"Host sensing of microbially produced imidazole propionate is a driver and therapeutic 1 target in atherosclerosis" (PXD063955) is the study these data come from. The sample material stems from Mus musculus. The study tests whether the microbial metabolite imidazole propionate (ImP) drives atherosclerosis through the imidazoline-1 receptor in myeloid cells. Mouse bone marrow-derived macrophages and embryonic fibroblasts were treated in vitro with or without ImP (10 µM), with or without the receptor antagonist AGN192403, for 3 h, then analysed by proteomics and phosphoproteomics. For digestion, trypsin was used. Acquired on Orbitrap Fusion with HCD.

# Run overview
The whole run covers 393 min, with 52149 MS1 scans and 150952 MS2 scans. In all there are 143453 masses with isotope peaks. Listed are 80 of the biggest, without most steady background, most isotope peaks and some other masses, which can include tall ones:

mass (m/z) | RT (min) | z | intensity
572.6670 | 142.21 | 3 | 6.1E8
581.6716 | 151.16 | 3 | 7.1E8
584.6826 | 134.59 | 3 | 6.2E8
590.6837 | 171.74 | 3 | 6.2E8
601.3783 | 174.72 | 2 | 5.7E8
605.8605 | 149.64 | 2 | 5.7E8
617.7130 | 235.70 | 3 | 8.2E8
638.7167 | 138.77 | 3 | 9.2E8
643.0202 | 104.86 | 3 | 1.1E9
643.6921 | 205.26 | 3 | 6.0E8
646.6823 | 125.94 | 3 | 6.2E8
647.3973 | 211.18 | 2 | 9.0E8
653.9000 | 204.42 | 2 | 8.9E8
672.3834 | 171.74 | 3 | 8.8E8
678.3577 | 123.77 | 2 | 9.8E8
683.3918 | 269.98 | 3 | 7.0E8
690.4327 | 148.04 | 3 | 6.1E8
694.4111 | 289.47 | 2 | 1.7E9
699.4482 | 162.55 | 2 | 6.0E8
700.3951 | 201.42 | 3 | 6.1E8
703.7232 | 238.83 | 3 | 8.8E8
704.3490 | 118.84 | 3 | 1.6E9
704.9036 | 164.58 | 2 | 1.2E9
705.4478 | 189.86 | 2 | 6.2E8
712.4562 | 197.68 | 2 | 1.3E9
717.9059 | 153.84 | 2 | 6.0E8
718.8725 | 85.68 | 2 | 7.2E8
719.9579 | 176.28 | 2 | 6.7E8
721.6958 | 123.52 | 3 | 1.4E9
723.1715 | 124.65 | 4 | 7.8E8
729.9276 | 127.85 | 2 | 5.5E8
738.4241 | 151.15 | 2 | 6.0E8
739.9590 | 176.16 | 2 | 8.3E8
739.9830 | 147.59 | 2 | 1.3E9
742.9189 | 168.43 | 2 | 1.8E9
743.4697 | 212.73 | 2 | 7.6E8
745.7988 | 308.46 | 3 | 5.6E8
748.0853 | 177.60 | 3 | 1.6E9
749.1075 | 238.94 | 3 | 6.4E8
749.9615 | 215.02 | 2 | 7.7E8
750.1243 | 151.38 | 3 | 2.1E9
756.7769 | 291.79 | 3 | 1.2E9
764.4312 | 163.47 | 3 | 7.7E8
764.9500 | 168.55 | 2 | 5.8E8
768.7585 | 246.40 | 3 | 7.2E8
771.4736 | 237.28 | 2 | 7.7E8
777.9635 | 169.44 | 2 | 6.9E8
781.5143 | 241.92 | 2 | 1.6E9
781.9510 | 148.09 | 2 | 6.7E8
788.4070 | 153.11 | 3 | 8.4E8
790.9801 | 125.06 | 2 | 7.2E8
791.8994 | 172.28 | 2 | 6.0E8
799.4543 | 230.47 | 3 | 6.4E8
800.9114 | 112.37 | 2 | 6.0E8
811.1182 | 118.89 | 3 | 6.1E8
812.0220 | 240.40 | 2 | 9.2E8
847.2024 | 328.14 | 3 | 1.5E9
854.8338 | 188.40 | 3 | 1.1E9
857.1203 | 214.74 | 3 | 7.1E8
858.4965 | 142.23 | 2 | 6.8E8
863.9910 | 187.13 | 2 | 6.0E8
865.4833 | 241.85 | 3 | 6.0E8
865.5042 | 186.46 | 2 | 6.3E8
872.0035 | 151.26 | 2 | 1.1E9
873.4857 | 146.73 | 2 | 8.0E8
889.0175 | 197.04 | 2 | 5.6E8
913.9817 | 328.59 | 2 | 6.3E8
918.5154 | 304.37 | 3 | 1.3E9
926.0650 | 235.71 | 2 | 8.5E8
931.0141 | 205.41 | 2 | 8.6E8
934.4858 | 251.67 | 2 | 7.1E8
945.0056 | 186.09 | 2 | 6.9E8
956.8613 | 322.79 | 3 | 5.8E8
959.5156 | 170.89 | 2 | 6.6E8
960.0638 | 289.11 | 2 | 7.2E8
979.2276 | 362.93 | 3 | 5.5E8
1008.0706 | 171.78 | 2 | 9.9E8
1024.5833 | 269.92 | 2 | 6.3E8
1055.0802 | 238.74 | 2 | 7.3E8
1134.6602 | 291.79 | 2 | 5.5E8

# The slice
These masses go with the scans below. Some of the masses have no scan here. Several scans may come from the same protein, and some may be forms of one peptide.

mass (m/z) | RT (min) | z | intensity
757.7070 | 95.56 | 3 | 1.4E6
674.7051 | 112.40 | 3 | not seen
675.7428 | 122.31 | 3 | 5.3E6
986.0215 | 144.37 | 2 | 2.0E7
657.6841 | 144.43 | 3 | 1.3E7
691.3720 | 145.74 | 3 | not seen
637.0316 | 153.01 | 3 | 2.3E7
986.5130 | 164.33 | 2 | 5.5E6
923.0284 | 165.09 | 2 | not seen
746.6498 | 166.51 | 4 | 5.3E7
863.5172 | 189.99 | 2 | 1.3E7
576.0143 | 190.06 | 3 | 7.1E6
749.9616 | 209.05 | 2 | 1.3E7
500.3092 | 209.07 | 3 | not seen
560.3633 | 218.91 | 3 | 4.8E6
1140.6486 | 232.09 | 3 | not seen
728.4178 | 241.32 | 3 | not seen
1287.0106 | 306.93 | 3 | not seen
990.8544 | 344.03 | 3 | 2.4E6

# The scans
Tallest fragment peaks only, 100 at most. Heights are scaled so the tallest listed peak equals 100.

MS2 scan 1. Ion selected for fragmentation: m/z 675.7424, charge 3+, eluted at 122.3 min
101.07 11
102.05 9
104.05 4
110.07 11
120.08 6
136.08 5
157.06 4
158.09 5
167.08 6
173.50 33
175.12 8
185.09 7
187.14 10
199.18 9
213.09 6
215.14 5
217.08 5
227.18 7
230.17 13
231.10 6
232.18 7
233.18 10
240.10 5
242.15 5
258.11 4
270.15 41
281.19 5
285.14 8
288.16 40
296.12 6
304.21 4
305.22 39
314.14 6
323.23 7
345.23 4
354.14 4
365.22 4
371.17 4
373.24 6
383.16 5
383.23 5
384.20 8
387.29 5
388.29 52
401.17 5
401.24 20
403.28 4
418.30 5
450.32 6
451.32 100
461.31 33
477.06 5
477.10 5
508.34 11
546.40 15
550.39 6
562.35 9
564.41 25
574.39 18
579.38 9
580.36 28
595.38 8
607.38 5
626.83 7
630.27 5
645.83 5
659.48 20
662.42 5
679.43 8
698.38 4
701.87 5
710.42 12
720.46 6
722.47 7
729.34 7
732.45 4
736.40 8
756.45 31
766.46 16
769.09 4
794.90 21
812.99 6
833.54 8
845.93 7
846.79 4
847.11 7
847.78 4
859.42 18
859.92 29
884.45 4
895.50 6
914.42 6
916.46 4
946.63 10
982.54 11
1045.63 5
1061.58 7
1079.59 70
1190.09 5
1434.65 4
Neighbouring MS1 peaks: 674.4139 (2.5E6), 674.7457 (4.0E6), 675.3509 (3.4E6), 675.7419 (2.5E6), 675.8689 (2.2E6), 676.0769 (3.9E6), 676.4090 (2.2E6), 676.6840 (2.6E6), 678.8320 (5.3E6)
Plausible peptides:
  SSILIK[+304.2071]PSESVEK[+304.2071] - high, 99%
Protein: Leucine zipper protein 1 (Luzp1, Q8R4U7)
Matched peaks: 451.32 -> y1, 1079.59 -> y7, 270.15 -> b3-H2O, 288.16 -> b3, 305.22 -> tag ion, 756.45 -> y8^2, 580.36 -> y2, 659.48 -> int LIK[+304.2071], 401.24 -> b4, 766.46 -> y4, 982.54 -> y6, 946.63 -> b6, 562.35 -> y2-H2O, 102.05 -> imm. E, 679.43 -> y3, 1061.58 -> y7-H2O, 812.99 -> y9^2, 373.24 -> a4, 296.12 -> int PSE-H2O, 895.50 -> y5, 314.14 -> int PSE, 383.23 -> b4-H2O, 401.17 -> int PSES, 157.06 -> b2-H2O

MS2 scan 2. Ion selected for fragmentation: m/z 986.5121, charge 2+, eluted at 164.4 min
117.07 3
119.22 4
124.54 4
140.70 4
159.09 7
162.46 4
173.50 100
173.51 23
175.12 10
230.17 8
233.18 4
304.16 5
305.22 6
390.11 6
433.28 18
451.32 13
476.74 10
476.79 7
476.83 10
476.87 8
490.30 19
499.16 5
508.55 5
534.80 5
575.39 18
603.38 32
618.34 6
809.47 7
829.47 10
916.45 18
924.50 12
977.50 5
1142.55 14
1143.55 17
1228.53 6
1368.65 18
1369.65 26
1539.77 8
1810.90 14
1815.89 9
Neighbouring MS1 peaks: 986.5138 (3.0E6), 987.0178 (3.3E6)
Plausible peptides:
  [+304.2071]-QGLPEPEPVWTEER picked at isotope +1 - high, 99%
Protein: Leucine zipper protein 1 (Luzp1, Q8R4U7)
Matched peaks: 603.38 -> b3, 1369.65 -> y11 13C, 490.30 -> b2, 916.45 -> y7, 575.39 -> a3, 433.28 -> b1, 1368.65 -> y11, 1143.55 -> y9 13C, 1142.55 -> y9, 829.47 -> b5, 175.12 -> y1, 159.09 -> imm. W, 305.22 -> tag ion, 977.50 -> parent-NH3^2, 304.16 -> y2

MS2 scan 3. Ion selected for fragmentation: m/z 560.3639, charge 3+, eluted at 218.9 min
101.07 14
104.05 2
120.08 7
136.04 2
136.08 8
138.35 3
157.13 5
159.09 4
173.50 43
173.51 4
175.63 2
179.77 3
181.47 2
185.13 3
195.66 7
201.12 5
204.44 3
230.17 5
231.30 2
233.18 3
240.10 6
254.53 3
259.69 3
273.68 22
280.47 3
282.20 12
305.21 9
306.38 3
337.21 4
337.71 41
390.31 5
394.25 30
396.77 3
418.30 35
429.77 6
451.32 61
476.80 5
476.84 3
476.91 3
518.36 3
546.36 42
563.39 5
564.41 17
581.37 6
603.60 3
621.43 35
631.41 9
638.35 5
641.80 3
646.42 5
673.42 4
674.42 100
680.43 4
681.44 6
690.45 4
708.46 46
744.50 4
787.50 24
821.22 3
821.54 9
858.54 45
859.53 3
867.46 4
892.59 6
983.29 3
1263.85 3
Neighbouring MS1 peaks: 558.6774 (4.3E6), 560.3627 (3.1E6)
Plausible peptides:
  [+304.2071]-IQQLAISGLK[+304.2071] - high, 99%
Protein: AP-3 complex subunit mu-1 (Ap3m1, Q9JKC8) (or a close relative)
Matched peaks: 674.42 -> b3, 451.32 -> y1, 708.46 -> y4, 858.54 -> b5, 546.36 -> b2, 621.43 -> y3, 418.30 -> b1, 787.50 -> b4, 564.41 -> y2, 101.07 -> imm. Q, 305.21 -> tag ion, 821.54 -> y5, 892.59 -> y6, 390.31 -> a1, 157.13 -> int LA-CO, 201.12 -> int IS, 646.42 -> a3, 690.45 -> y4-H2O, 518.36 -> a2, 185.13 -> int LA

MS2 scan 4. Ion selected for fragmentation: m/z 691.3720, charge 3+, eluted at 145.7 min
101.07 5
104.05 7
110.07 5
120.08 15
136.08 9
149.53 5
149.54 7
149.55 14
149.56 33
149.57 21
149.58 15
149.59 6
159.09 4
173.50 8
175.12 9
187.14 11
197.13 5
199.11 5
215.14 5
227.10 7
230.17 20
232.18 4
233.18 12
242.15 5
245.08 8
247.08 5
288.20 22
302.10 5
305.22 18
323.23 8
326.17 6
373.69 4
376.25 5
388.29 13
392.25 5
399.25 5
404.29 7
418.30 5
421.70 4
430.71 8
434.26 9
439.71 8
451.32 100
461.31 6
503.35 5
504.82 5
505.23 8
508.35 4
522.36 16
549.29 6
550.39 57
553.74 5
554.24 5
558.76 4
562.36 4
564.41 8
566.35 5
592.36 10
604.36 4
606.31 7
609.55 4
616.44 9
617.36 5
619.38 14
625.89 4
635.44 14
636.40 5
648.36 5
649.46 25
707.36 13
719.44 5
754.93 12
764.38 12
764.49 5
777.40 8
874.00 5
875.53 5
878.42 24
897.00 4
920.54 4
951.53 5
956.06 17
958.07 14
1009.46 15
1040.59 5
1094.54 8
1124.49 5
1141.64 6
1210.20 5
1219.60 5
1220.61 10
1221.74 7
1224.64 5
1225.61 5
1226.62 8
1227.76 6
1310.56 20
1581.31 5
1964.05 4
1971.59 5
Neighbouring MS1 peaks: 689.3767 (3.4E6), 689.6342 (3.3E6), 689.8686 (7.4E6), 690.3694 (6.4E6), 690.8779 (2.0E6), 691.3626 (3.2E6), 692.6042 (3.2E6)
Plausible peptides:
  [+304.2071]-EDGTGNMDEGLVVK[+304.2071] - fairly high, 90%
Protein: Condensin-2 complex subunit D3 (Ncapd3, Q6ZQK0)
Matched peaks: 451.32 -> y1, 550.39 -> y2, 649.46 -> y3, 878.42 -> b6, 1310.56 -> b10, 305.22 -> tag ion, 1009.46 -> b7, 707.36 -> b4, 764.38 -> b5, 434.26 -> b1, 606.31 -> b3, 104.05 -> imm. M, 549.29 -> b2, 302.10 -> int DEG, 1124.49 -> b8

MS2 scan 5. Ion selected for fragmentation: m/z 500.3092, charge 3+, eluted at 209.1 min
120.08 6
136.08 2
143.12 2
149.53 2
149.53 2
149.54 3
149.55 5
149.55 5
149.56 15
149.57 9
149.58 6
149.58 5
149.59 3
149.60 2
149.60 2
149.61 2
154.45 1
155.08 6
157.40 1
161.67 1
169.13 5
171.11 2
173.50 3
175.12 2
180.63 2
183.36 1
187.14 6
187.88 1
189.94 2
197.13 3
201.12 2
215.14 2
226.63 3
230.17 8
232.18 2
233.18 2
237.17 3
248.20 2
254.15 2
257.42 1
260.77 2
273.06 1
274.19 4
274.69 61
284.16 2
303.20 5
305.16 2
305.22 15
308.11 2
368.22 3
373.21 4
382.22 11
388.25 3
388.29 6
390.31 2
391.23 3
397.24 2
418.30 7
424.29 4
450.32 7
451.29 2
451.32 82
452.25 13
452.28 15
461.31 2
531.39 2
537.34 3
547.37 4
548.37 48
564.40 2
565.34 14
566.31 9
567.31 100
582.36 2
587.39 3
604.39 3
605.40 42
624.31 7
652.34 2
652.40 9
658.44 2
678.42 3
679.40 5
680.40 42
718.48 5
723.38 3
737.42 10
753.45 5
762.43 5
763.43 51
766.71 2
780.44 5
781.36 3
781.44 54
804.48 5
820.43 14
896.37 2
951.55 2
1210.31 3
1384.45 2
Plausible peptides:
  [+304.2071]-FDITIGPK[+304.2071] - high, 99%
Protein: AP-3 complex subunit mu-1 (Ap3m1, Q9JKC8)
Matched peaks: 567.31 -> b2, 451.32 -> y1, 274.69 -> y2^2, 781.44 -> b4, 763.43 -> b4-H2O, 548.37 -> y2, 605.40 -> y3, 680.40 -> b3, 305.22 -> tag ion, 452.28 -> b1, 652.40 -> a3, 187.14 -> int IT-CO, 120.08 -> imm. F, 155.08 -> int GP, 718.48 -> y4, 753.45 -> a4, 303.20 -> y3^2, 424.29 -> a1, 197.13 -> int IT-H2O, 587.39 -> y3-H2O, 215.14 -> int IT, 951.55 -> b6, 171.11 -> int IG, 143.12 -> int IG-CO

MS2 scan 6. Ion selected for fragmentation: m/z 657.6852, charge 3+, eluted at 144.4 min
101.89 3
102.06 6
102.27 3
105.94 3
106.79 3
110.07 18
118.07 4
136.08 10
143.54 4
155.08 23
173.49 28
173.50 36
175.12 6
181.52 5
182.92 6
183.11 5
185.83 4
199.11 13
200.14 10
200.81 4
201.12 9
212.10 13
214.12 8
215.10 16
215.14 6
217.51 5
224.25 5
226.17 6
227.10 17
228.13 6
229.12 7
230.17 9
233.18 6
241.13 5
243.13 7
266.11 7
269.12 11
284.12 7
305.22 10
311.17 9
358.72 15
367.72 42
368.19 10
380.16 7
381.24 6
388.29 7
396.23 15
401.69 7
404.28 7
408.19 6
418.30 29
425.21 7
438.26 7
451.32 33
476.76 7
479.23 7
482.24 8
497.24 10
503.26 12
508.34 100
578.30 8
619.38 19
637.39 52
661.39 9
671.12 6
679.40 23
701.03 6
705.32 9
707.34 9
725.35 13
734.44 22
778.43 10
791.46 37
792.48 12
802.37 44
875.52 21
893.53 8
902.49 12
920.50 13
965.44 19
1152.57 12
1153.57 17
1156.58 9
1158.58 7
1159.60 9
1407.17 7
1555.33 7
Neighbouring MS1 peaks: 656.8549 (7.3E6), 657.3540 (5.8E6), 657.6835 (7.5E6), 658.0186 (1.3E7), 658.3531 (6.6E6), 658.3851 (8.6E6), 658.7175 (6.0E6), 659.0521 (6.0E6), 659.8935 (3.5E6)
Plausible peptides:
  [+304.2071]-VTSSITIYPSDSSGPR - high, 99%
Protein: Leucine zipper protein 1 (Luzp1, Q8R4U7)
Matched peaks: 802.37 -> y8, 679.40 -> b4, 875.52 -> b6-H2O, 965.44 -> y9, 725.35 -> y14-NH3^2, 503.26 -> y5, 792.48 -> b5, 305.22 -> tag ion, 136.08 -> imm. Y, 705.32 -> y7, 661.39 -> b4-H2O, 893.53 -> b6, 401.69 -> y8^2, 404.28 -> b1, 175.12 -> y1

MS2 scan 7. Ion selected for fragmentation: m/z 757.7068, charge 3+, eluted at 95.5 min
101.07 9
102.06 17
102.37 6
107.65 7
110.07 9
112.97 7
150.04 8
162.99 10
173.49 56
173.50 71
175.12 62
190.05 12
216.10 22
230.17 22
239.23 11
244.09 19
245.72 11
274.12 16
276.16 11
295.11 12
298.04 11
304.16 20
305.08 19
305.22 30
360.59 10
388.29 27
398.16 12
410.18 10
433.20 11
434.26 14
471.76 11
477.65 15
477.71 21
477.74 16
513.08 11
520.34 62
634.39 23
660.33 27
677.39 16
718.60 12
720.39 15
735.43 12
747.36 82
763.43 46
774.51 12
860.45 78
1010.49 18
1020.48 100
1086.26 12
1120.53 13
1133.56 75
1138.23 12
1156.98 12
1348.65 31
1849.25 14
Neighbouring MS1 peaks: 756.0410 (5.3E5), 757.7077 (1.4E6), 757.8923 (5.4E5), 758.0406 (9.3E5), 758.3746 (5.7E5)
Plausible peptides:
  SK[+304.2071]NEC[+57.0215]SQLC[+57.0215]LSLNEER - high, 99%
Protein: Leucine zipper protein 1 (Luzp1, Q8R4U7)
Matched peaks: 1020.48 -> y8, 747.36 -> y6, 860.45 -> y7, 1133.56 -> y9, 520.34 -> b2, 175.12 -> y1, 763.43 -> b4, 1348.65 -> y11, 305.22 -> tag ion, 660.33 -> y5, 634.39 -> b3, 216.10 -> int SQ, 304.16 -> y2, 244.09 -> int NE, 1010.49 -> b6, 102.06 -> imm. E, 274.12 -> int LC[+57.0215], 1120.53 -> b7-H2O, 735.43 -> a4, 433.20 -> y3, 101.07 -> imm. Q

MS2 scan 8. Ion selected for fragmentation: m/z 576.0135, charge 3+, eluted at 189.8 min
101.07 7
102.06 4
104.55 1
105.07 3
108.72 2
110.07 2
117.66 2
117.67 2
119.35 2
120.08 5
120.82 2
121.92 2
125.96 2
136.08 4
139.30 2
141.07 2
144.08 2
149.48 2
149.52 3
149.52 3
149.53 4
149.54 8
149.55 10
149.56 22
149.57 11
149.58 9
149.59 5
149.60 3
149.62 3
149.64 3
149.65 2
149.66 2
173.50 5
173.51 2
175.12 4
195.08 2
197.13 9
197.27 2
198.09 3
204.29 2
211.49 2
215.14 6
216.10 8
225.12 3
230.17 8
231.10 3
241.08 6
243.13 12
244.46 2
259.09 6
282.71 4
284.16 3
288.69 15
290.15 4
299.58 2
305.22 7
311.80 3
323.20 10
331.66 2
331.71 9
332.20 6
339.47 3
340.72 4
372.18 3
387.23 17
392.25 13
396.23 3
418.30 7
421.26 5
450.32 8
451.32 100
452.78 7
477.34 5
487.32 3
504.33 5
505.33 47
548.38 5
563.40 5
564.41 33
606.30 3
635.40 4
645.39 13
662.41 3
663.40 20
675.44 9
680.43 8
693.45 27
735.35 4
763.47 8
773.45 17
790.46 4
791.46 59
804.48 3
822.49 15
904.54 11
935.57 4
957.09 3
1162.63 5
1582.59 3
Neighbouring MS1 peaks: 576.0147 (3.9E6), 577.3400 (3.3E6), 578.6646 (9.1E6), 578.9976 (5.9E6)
Plausible peptides:
  [+304.2071]-SLASQLEEIK[+304.2071] - high, 99%
Protein: Leucine zipper protein 1 (Luzp1, Q8R4U7)
Matched peaks: 451.32 -> y1, 791.46 -> b5, 505.33 -> b2, 564.41 -> y2, 693.45 -> y3, 663.40 -> b4, 773.45 -> b5-H2O, 822.49 -> y4, 392.25 -> b1, 645.39 -> b4-H2O, 243.13 -> int LE, 904.54 -> b6, 675.44 -> y3-H2O, 216.10 -> int SQ, 763.47 -> a5, 305.22 -> tag ion, 101.07 -> imm. Q, 215.14 -> int LE-CO, 259.09 -> int EE, 241.08 -> int EE-H2O, 1162.63 -> b8, 548.38 -> a3, 477.34 -> a2, 935.57 -> y5, 102.06 -> imm. E, 635.40 -> a4, 282.71 -> y2^2, 487.32 -> b2-H2O, 804.48 -> y4-H2O, 225.12 -> int LE-H2O, 198.09 -> int SQ-H2O, 372.18 -> int LEE, 231.10 -> int EE-CO

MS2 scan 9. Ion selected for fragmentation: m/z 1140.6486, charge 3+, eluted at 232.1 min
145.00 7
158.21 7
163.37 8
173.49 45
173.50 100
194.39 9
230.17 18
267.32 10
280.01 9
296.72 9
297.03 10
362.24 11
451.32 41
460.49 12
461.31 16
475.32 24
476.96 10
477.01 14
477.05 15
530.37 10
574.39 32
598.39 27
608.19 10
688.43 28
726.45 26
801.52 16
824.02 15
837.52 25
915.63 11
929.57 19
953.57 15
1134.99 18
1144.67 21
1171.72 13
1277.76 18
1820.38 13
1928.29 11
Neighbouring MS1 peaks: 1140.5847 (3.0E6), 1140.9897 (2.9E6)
Plausible peptides:
  [+304.2071]-GLVNLQSGAPK[+304.2071]PEENPNLNIQFK[+304.2071] - fairly high, 90%
Protein: AP-3 complex subunit mu-1 (Ap3m1, Q9JKC8)
Matched peaks: 451.32 -> y1, 574.39 -> b3, 688.43 -> b4, 598.39 -> y2, 726.45 -> y3, 837.52 -> b11^2, 475.32 -> b2, 1144.67 -> b9, 929.57 -> b6, 1277.76 -> y8, 1134.99 -> parent-NH3^3, 801.52 -> b5, 953.57 -> y5, 362.24 -> b1, 530.37 -> int PK[+304.2071]

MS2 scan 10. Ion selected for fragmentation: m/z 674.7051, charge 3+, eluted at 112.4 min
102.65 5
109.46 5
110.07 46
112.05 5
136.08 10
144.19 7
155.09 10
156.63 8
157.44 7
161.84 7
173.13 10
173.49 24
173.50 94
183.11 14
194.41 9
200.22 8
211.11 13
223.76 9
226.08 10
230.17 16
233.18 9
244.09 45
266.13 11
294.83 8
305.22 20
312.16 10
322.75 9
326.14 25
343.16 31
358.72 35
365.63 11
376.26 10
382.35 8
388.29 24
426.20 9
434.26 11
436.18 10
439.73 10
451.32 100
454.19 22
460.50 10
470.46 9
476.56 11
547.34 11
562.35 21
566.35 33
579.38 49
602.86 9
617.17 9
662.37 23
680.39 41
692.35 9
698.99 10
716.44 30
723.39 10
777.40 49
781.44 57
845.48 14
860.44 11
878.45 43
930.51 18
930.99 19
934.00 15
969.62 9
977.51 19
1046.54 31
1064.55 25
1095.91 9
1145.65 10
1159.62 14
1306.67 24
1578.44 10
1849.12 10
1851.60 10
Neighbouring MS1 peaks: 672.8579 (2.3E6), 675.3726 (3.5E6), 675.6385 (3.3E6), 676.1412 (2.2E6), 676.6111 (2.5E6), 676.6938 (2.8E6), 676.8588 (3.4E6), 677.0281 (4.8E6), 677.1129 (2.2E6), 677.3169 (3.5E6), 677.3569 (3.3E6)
Plausible peptides:
  [+304.2071]-ELDDTVSLEHQK[+304.2071] - high, 99%
Protein: Condensin-2 complex subunit D3 (Ncapd3, Q6ZQK0)
Matched peaks: 451.32 -> y1, 777.40 -> b4, 579.38 -> y2, 110.07 -> imm. H, 878.45 -> b5, 358.72 -> y3^2, 1046.54 -> b7-H2O, 716.44 -> y3, 1064.55 -> b7, 1306.67 -> b9, 662.37 -> b3, 562.35 -> y2-NH3, 305.22 -> tag ion, 977.51 -> b6, 845.48 -> y4, 1159.62 -> b8-H2O, 547.34 -> b2, 860.44 -> b5-H2O, 434.26 -> b1

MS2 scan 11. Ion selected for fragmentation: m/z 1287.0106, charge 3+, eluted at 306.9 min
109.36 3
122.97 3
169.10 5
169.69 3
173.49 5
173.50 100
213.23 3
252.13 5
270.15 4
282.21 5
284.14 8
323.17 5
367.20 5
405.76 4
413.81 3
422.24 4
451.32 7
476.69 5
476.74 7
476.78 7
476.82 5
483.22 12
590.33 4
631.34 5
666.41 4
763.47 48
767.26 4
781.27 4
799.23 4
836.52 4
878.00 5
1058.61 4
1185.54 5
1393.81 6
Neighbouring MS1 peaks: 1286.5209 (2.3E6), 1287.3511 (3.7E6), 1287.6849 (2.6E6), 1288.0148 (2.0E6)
Plausible peptides: unassigned

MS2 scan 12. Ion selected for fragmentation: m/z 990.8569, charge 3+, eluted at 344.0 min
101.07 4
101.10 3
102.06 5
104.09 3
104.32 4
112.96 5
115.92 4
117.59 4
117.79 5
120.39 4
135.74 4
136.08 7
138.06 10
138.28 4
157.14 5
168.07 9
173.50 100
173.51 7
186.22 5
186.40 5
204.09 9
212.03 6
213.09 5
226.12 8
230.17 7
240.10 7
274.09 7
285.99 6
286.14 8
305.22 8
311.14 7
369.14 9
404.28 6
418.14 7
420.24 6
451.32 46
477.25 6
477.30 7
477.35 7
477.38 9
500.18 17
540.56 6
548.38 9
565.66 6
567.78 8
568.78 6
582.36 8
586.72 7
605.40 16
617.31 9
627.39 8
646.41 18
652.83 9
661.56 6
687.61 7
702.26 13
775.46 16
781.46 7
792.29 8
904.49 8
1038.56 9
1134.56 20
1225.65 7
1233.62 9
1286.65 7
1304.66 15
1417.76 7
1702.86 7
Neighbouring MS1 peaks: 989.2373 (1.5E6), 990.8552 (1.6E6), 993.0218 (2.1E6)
Plausible peptides:
  [+304.2071]-DLLEEDDVALANVVMQEAQMK[+304.2071] picked at isotope +1 - fairly high, 95%
Protein: Condensin-2 complex subunit D3 (Ncapd3, Q6ZQK0)
Matched peaks: 451.32 -> y1, 1134.56 -> b7, 646.41 -> b3, 775.46 -> b4, 1304.66 -> b9, 1233.62 -> b8, 1038.56 -> y6, 582.36 -> y2, 904.49 -> b5, 305.22 -> tag ion, 286.14 -> int DVA, 781.46 -> y4, 1417.76 -> b10, 1286.65 -> b9-H2O, 420.24 -> b1, 102.06 -> imm. E, 101.07 -> imm. Q

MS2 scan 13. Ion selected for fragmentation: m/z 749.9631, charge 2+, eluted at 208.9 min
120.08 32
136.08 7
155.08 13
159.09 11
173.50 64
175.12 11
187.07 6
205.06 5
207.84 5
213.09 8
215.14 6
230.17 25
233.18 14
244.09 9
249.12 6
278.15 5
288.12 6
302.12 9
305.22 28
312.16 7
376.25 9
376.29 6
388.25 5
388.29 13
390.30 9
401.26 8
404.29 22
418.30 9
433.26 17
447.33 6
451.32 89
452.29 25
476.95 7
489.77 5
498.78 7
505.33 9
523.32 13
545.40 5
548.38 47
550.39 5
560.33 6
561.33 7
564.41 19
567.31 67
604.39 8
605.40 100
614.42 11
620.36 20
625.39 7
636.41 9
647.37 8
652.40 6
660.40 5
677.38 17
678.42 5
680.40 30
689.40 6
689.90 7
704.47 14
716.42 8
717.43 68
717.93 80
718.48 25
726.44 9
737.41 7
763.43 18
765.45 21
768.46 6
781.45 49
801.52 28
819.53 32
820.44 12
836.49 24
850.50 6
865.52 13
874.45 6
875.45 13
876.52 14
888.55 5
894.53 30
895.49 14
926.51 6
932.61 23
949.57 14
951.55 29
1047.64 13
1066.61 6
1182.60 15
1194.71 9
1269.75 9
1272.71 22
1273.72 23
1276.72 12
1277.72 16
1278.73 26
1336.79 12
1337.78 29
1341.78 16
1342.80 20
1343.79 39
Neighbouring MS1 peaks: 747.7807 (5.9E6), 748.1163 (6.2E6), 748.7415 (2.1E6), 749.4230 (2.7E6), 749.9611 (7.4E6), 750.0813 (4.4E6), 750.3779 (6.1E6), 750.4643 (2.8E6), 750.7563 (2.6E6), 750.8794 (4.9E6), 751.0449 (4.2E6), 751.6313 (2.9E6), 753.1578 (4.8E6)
The same neutral mass as scan 5, at another charge and at about the same time. Shared peaks include scan 5's b2, b3, b4, b6, y1, y2, y3 and y4.
Plausible peptides:
  [+304.2071]-FDITIGPK[+304.2071] - high, 99%
Protein: AP-3 complex subunit mu-1 (Ap3m1, Q9JKC8)
Matched peaks: 605.40 -> y3, 451.32 -> y1, 567.31 -> b2, 781.45 -> b4, 548.38 -> y2, 120.08 -> imm. F, 819.53 -> y5, 680.40 -> b3, 894.53 -> b5, 951.55 -> b6, 305.22 -> tag ion, 801.52 -> y5-H2O, 452.29 -> b1, 718.48 -> y4, 932.61 -> y6, 763.43 -> b4-H2O, 876.52 -> b5-H2O, 1047.64 -> y7, 401.26 -> y5-H2O^2, 652.40 -> a3

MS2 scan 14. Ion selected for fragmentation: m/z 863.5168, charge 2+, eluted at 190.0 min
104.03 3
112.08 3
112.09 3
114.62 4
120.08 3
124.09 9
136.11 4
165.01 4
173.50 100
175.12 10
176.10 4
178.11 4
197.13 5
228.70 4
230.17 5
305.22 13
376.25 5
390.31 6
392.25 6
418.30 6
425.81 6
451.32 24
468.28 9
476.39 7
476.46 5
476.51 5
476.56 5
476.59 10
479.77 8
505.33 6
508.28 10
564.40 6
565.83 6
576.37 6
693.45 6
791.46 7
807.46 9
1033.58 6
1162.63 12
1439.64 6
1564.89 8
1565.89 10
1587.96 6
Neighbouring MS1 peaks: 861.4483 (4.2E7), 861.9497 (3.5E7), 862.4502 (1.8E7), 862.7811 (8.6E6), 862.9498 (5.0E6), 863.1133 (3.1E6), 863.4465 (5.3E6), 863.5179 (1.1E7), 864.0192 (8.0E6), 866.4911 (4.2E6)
Same neutral mass as scan 8, at another charge and at about the same time. Shared peaks include scan 8's b1, b2, b5, b8, y1, y2 and y3.
Plausible peptides:
  [+304.2071]-SLASQLEEIK[+304.2071] - high, 99%
Protein: Leucine zipper protein 1 (Luzp1, Q8R4U7)
Matched peaks: 451.32 -> y1, 305.22 -> tag ion, 1162.63 -> b8, 791.46 -> b5, 1033.58 -> b7, 693.45 -> y3, 392.25 -> b1, 505.33 -> b2, 576.37 -> b3, 564.40 -> y2

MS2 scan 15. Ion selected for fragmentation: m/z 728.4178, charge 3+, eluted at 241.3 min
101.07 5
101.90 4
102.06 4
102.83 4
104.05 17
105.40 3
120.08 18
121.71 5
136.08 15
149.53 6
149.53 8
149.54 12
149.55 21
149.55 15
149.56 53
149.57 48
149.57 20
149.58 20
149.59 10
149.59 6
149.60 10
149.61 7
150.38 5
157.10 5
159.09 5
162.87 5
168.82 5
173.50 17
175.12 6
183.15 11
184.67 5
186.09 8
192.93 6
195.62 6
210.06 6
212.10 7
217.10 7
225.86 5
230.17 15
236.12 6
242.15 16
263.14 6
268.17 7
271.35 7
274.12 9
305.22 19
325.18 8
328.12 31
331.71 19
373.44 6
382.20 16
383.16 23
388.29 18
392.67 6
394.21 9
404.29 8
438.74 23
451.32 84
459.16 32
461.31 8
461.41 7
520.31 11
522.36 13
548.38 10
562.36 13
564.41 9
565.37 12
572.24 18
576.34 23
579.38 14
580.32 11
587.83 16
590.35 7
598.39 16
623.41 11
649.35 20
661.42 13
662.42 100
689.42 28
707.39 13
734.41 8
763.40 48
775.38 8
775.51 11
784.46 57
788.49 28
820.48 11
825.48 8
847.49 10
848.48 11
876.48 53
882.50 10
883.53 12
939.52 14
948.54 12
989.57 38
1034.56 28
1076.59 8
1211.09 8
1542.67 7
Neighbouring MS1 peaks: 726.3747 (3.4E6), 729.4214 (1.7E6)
Plausible peptides:
  [+304.2071]-SQENILQGFSLPNK[+304.2071] - high, 99%
Protein: Leucine zipper protein 1 (Luzp1, Q8R4U7)
Matched peaks: 662.42 -> y3, 451.32 -> y1, 876.48 -> b5, 763.40 -> b4, 989.57 -> b6, 649.35 -> b3, 331.71 -> y3^2, 305.22 -> tag ion, 120.08 -> imm. F, 565.37 -> y2, 520.31 -> b2, 775.51 -> y4, 848.48 -> a5, 101.07 -> imm. Q, 102.06 -> imm. E
Further peaks fit a co-eluting peptide: [+304.2071]-GVDIVMDPLGGSDTAK[+304.2071] (3+), giving 461.31 -> b2, 522.36 -> y2, 576.34 -> b3, 623.41 -> y3, 689.42 -> b4, 788.49 -> b5, 882.50 -> y6, 939.52 -> y7, 1034.56 -> b7

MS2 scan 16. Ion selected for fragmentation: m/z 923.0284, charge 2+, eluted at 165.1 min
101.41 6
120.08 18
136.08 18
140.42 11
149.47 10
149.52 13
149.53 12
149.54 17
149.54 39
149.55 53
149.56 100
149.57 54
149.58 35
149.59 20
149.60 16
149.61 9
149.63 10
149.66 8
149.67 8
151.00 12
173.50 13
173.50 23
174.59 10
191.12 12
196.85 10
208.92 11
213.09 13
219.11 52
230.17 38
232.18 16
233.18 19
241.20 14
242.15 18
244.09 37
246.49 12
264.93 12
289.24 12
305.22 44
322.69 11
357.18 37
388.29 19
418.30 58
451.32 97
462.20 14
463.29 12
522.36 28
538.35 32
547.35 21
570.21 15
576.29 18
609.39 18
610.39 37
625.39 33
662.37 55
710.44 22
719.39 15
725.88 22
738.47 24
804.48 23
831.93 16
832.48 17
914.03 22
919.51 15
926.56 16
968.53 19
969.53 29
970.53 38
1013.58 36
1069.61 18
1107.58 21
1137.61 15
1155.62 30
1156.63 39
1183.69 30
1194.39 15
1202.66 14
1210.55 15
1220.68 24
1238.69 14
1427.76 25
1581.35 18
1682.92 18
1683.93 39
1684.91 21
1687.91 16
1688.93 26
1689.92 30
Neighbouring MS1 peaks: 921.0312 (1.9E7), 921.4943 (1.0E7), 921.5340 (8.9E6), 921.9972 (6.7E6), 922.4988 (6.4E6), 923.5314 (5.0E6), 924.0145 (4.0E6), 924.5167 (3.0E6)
Plausible peptides:
  [+304.2071]-IEDGISSTLSSK[+304.2071] - high, 99%
Protein: Leucine zipper protein 1 (Luzp1, Q8R4U7)
Matched peaks: 451.32 -> y1, 418.30 -> b1, 662.37 -> b3, 305.22 -> tag ion, 1013.58 -> y7, 625.39 -> y3, 538.35 -> y2, 1183.69 -> y9, 1427.76 -> y11, 738.47 -> y4, 1220.68 -> b9, 804.48 -> a5, 914.03 -> parent-H2O^2, 1107.58 -> b8, 547.35 -> b2, 832.48 -> b5, 926.56 -> y6, 919.51 -> b6, 719.39 -> b4, 1202.66 -> b9-H2O

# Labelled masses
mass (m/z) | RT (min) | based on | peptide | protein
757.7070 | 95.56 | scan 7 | SK[+304.2071]NEC[+57.0215]SQLC[+57.0215]LSLNEER | Luzp1
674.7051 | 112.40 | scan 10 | [+304.2071]-ELDDTVSLEHQK[+304.2071] | Ncapd3
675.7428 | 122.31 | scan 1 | SSILIK[+304.2071]PSESVEK[+304.2071] | Luzp1
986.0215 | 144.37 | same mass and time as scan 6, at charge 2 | [+304.2071]-VTSSITIYPSDSSGPR | Luzp1
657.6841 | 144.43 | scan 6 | [+304.2071]-VTSSITIYPSDSSGPR | Luzp1
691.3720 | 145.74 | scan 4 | [+304.2071]-EDGTGNMDEGLVVK[+304.2071] | Ncapd3
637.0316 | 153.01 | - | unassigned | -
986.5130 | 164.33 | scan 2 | [+304.2071]-QGLPEPEPVWTEER picked at isotope +1 | Luzp1
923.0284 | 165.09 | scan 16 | [+304.2071]-IEDGISSTLSSK[+304.2071] | Luzp1
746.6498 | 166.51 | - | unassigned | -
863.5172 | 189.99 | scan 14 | [+304.2071]-SLASQLEEIK[+304.2071] | Luzp1
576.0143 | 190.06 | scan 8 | [+304.2071]-SLASQLEEIK[+304.2071] | Luzp1
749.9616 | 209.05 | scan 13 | [+304.2071]-FDITIGPK[+304.2071] | Ap3m1
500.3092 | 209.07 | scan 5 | [+304.2071]-FDITIGPK[+304.2071] | Ap3m1
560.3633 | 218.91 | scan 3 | [+304.2071]-IQQLAISGLK[+304.2071] | Ap3m1 (or a close relative)
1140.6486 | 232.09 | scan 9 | [+304.2071]-GLVNLQSGAPK[+304.2071]PEENPNLNIQFK[+304.2071] | Ap3m1
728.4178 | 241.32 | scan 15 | [+304.2071]-SQENILQGFSLPNK[+304.2071] | Luzp1
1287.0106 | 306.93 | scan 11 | unassigned | -
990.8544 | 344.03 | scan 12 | [+304.2071]-DLLEEDDVALANVVMQEAQMK[+304.2071] picked at isotope +1 | Ncapd3

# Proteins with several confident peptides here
- Scans 1, 2, 6, 7, 8, 14, 15 and 16: 7 peptides of Leucine zipper protein 1 (Luzp1, Q8R4U7). These scans cover residues 130-145, 243-254, 336-345, 612-625, 793-808, 878-890 and 1044-1057 of its 1068 residues.
- Scans 3, 5, 9 and 13: 3 peptides of AP-3 complex subunit mu-1 (Ap3m1, Q9JKC8). These scans cover residues 291-298 and 356-388 of its 418 residues. 1 of the peptides could also come from a close relative.
- Scans 4, 10 and 12: 3 peptides of Condensin-2 complex subunit D3 (Ncapd3, Q6ZQK0). These scans cover residues 427-438, 837-850 and 1161-1181 of its 1506 residues.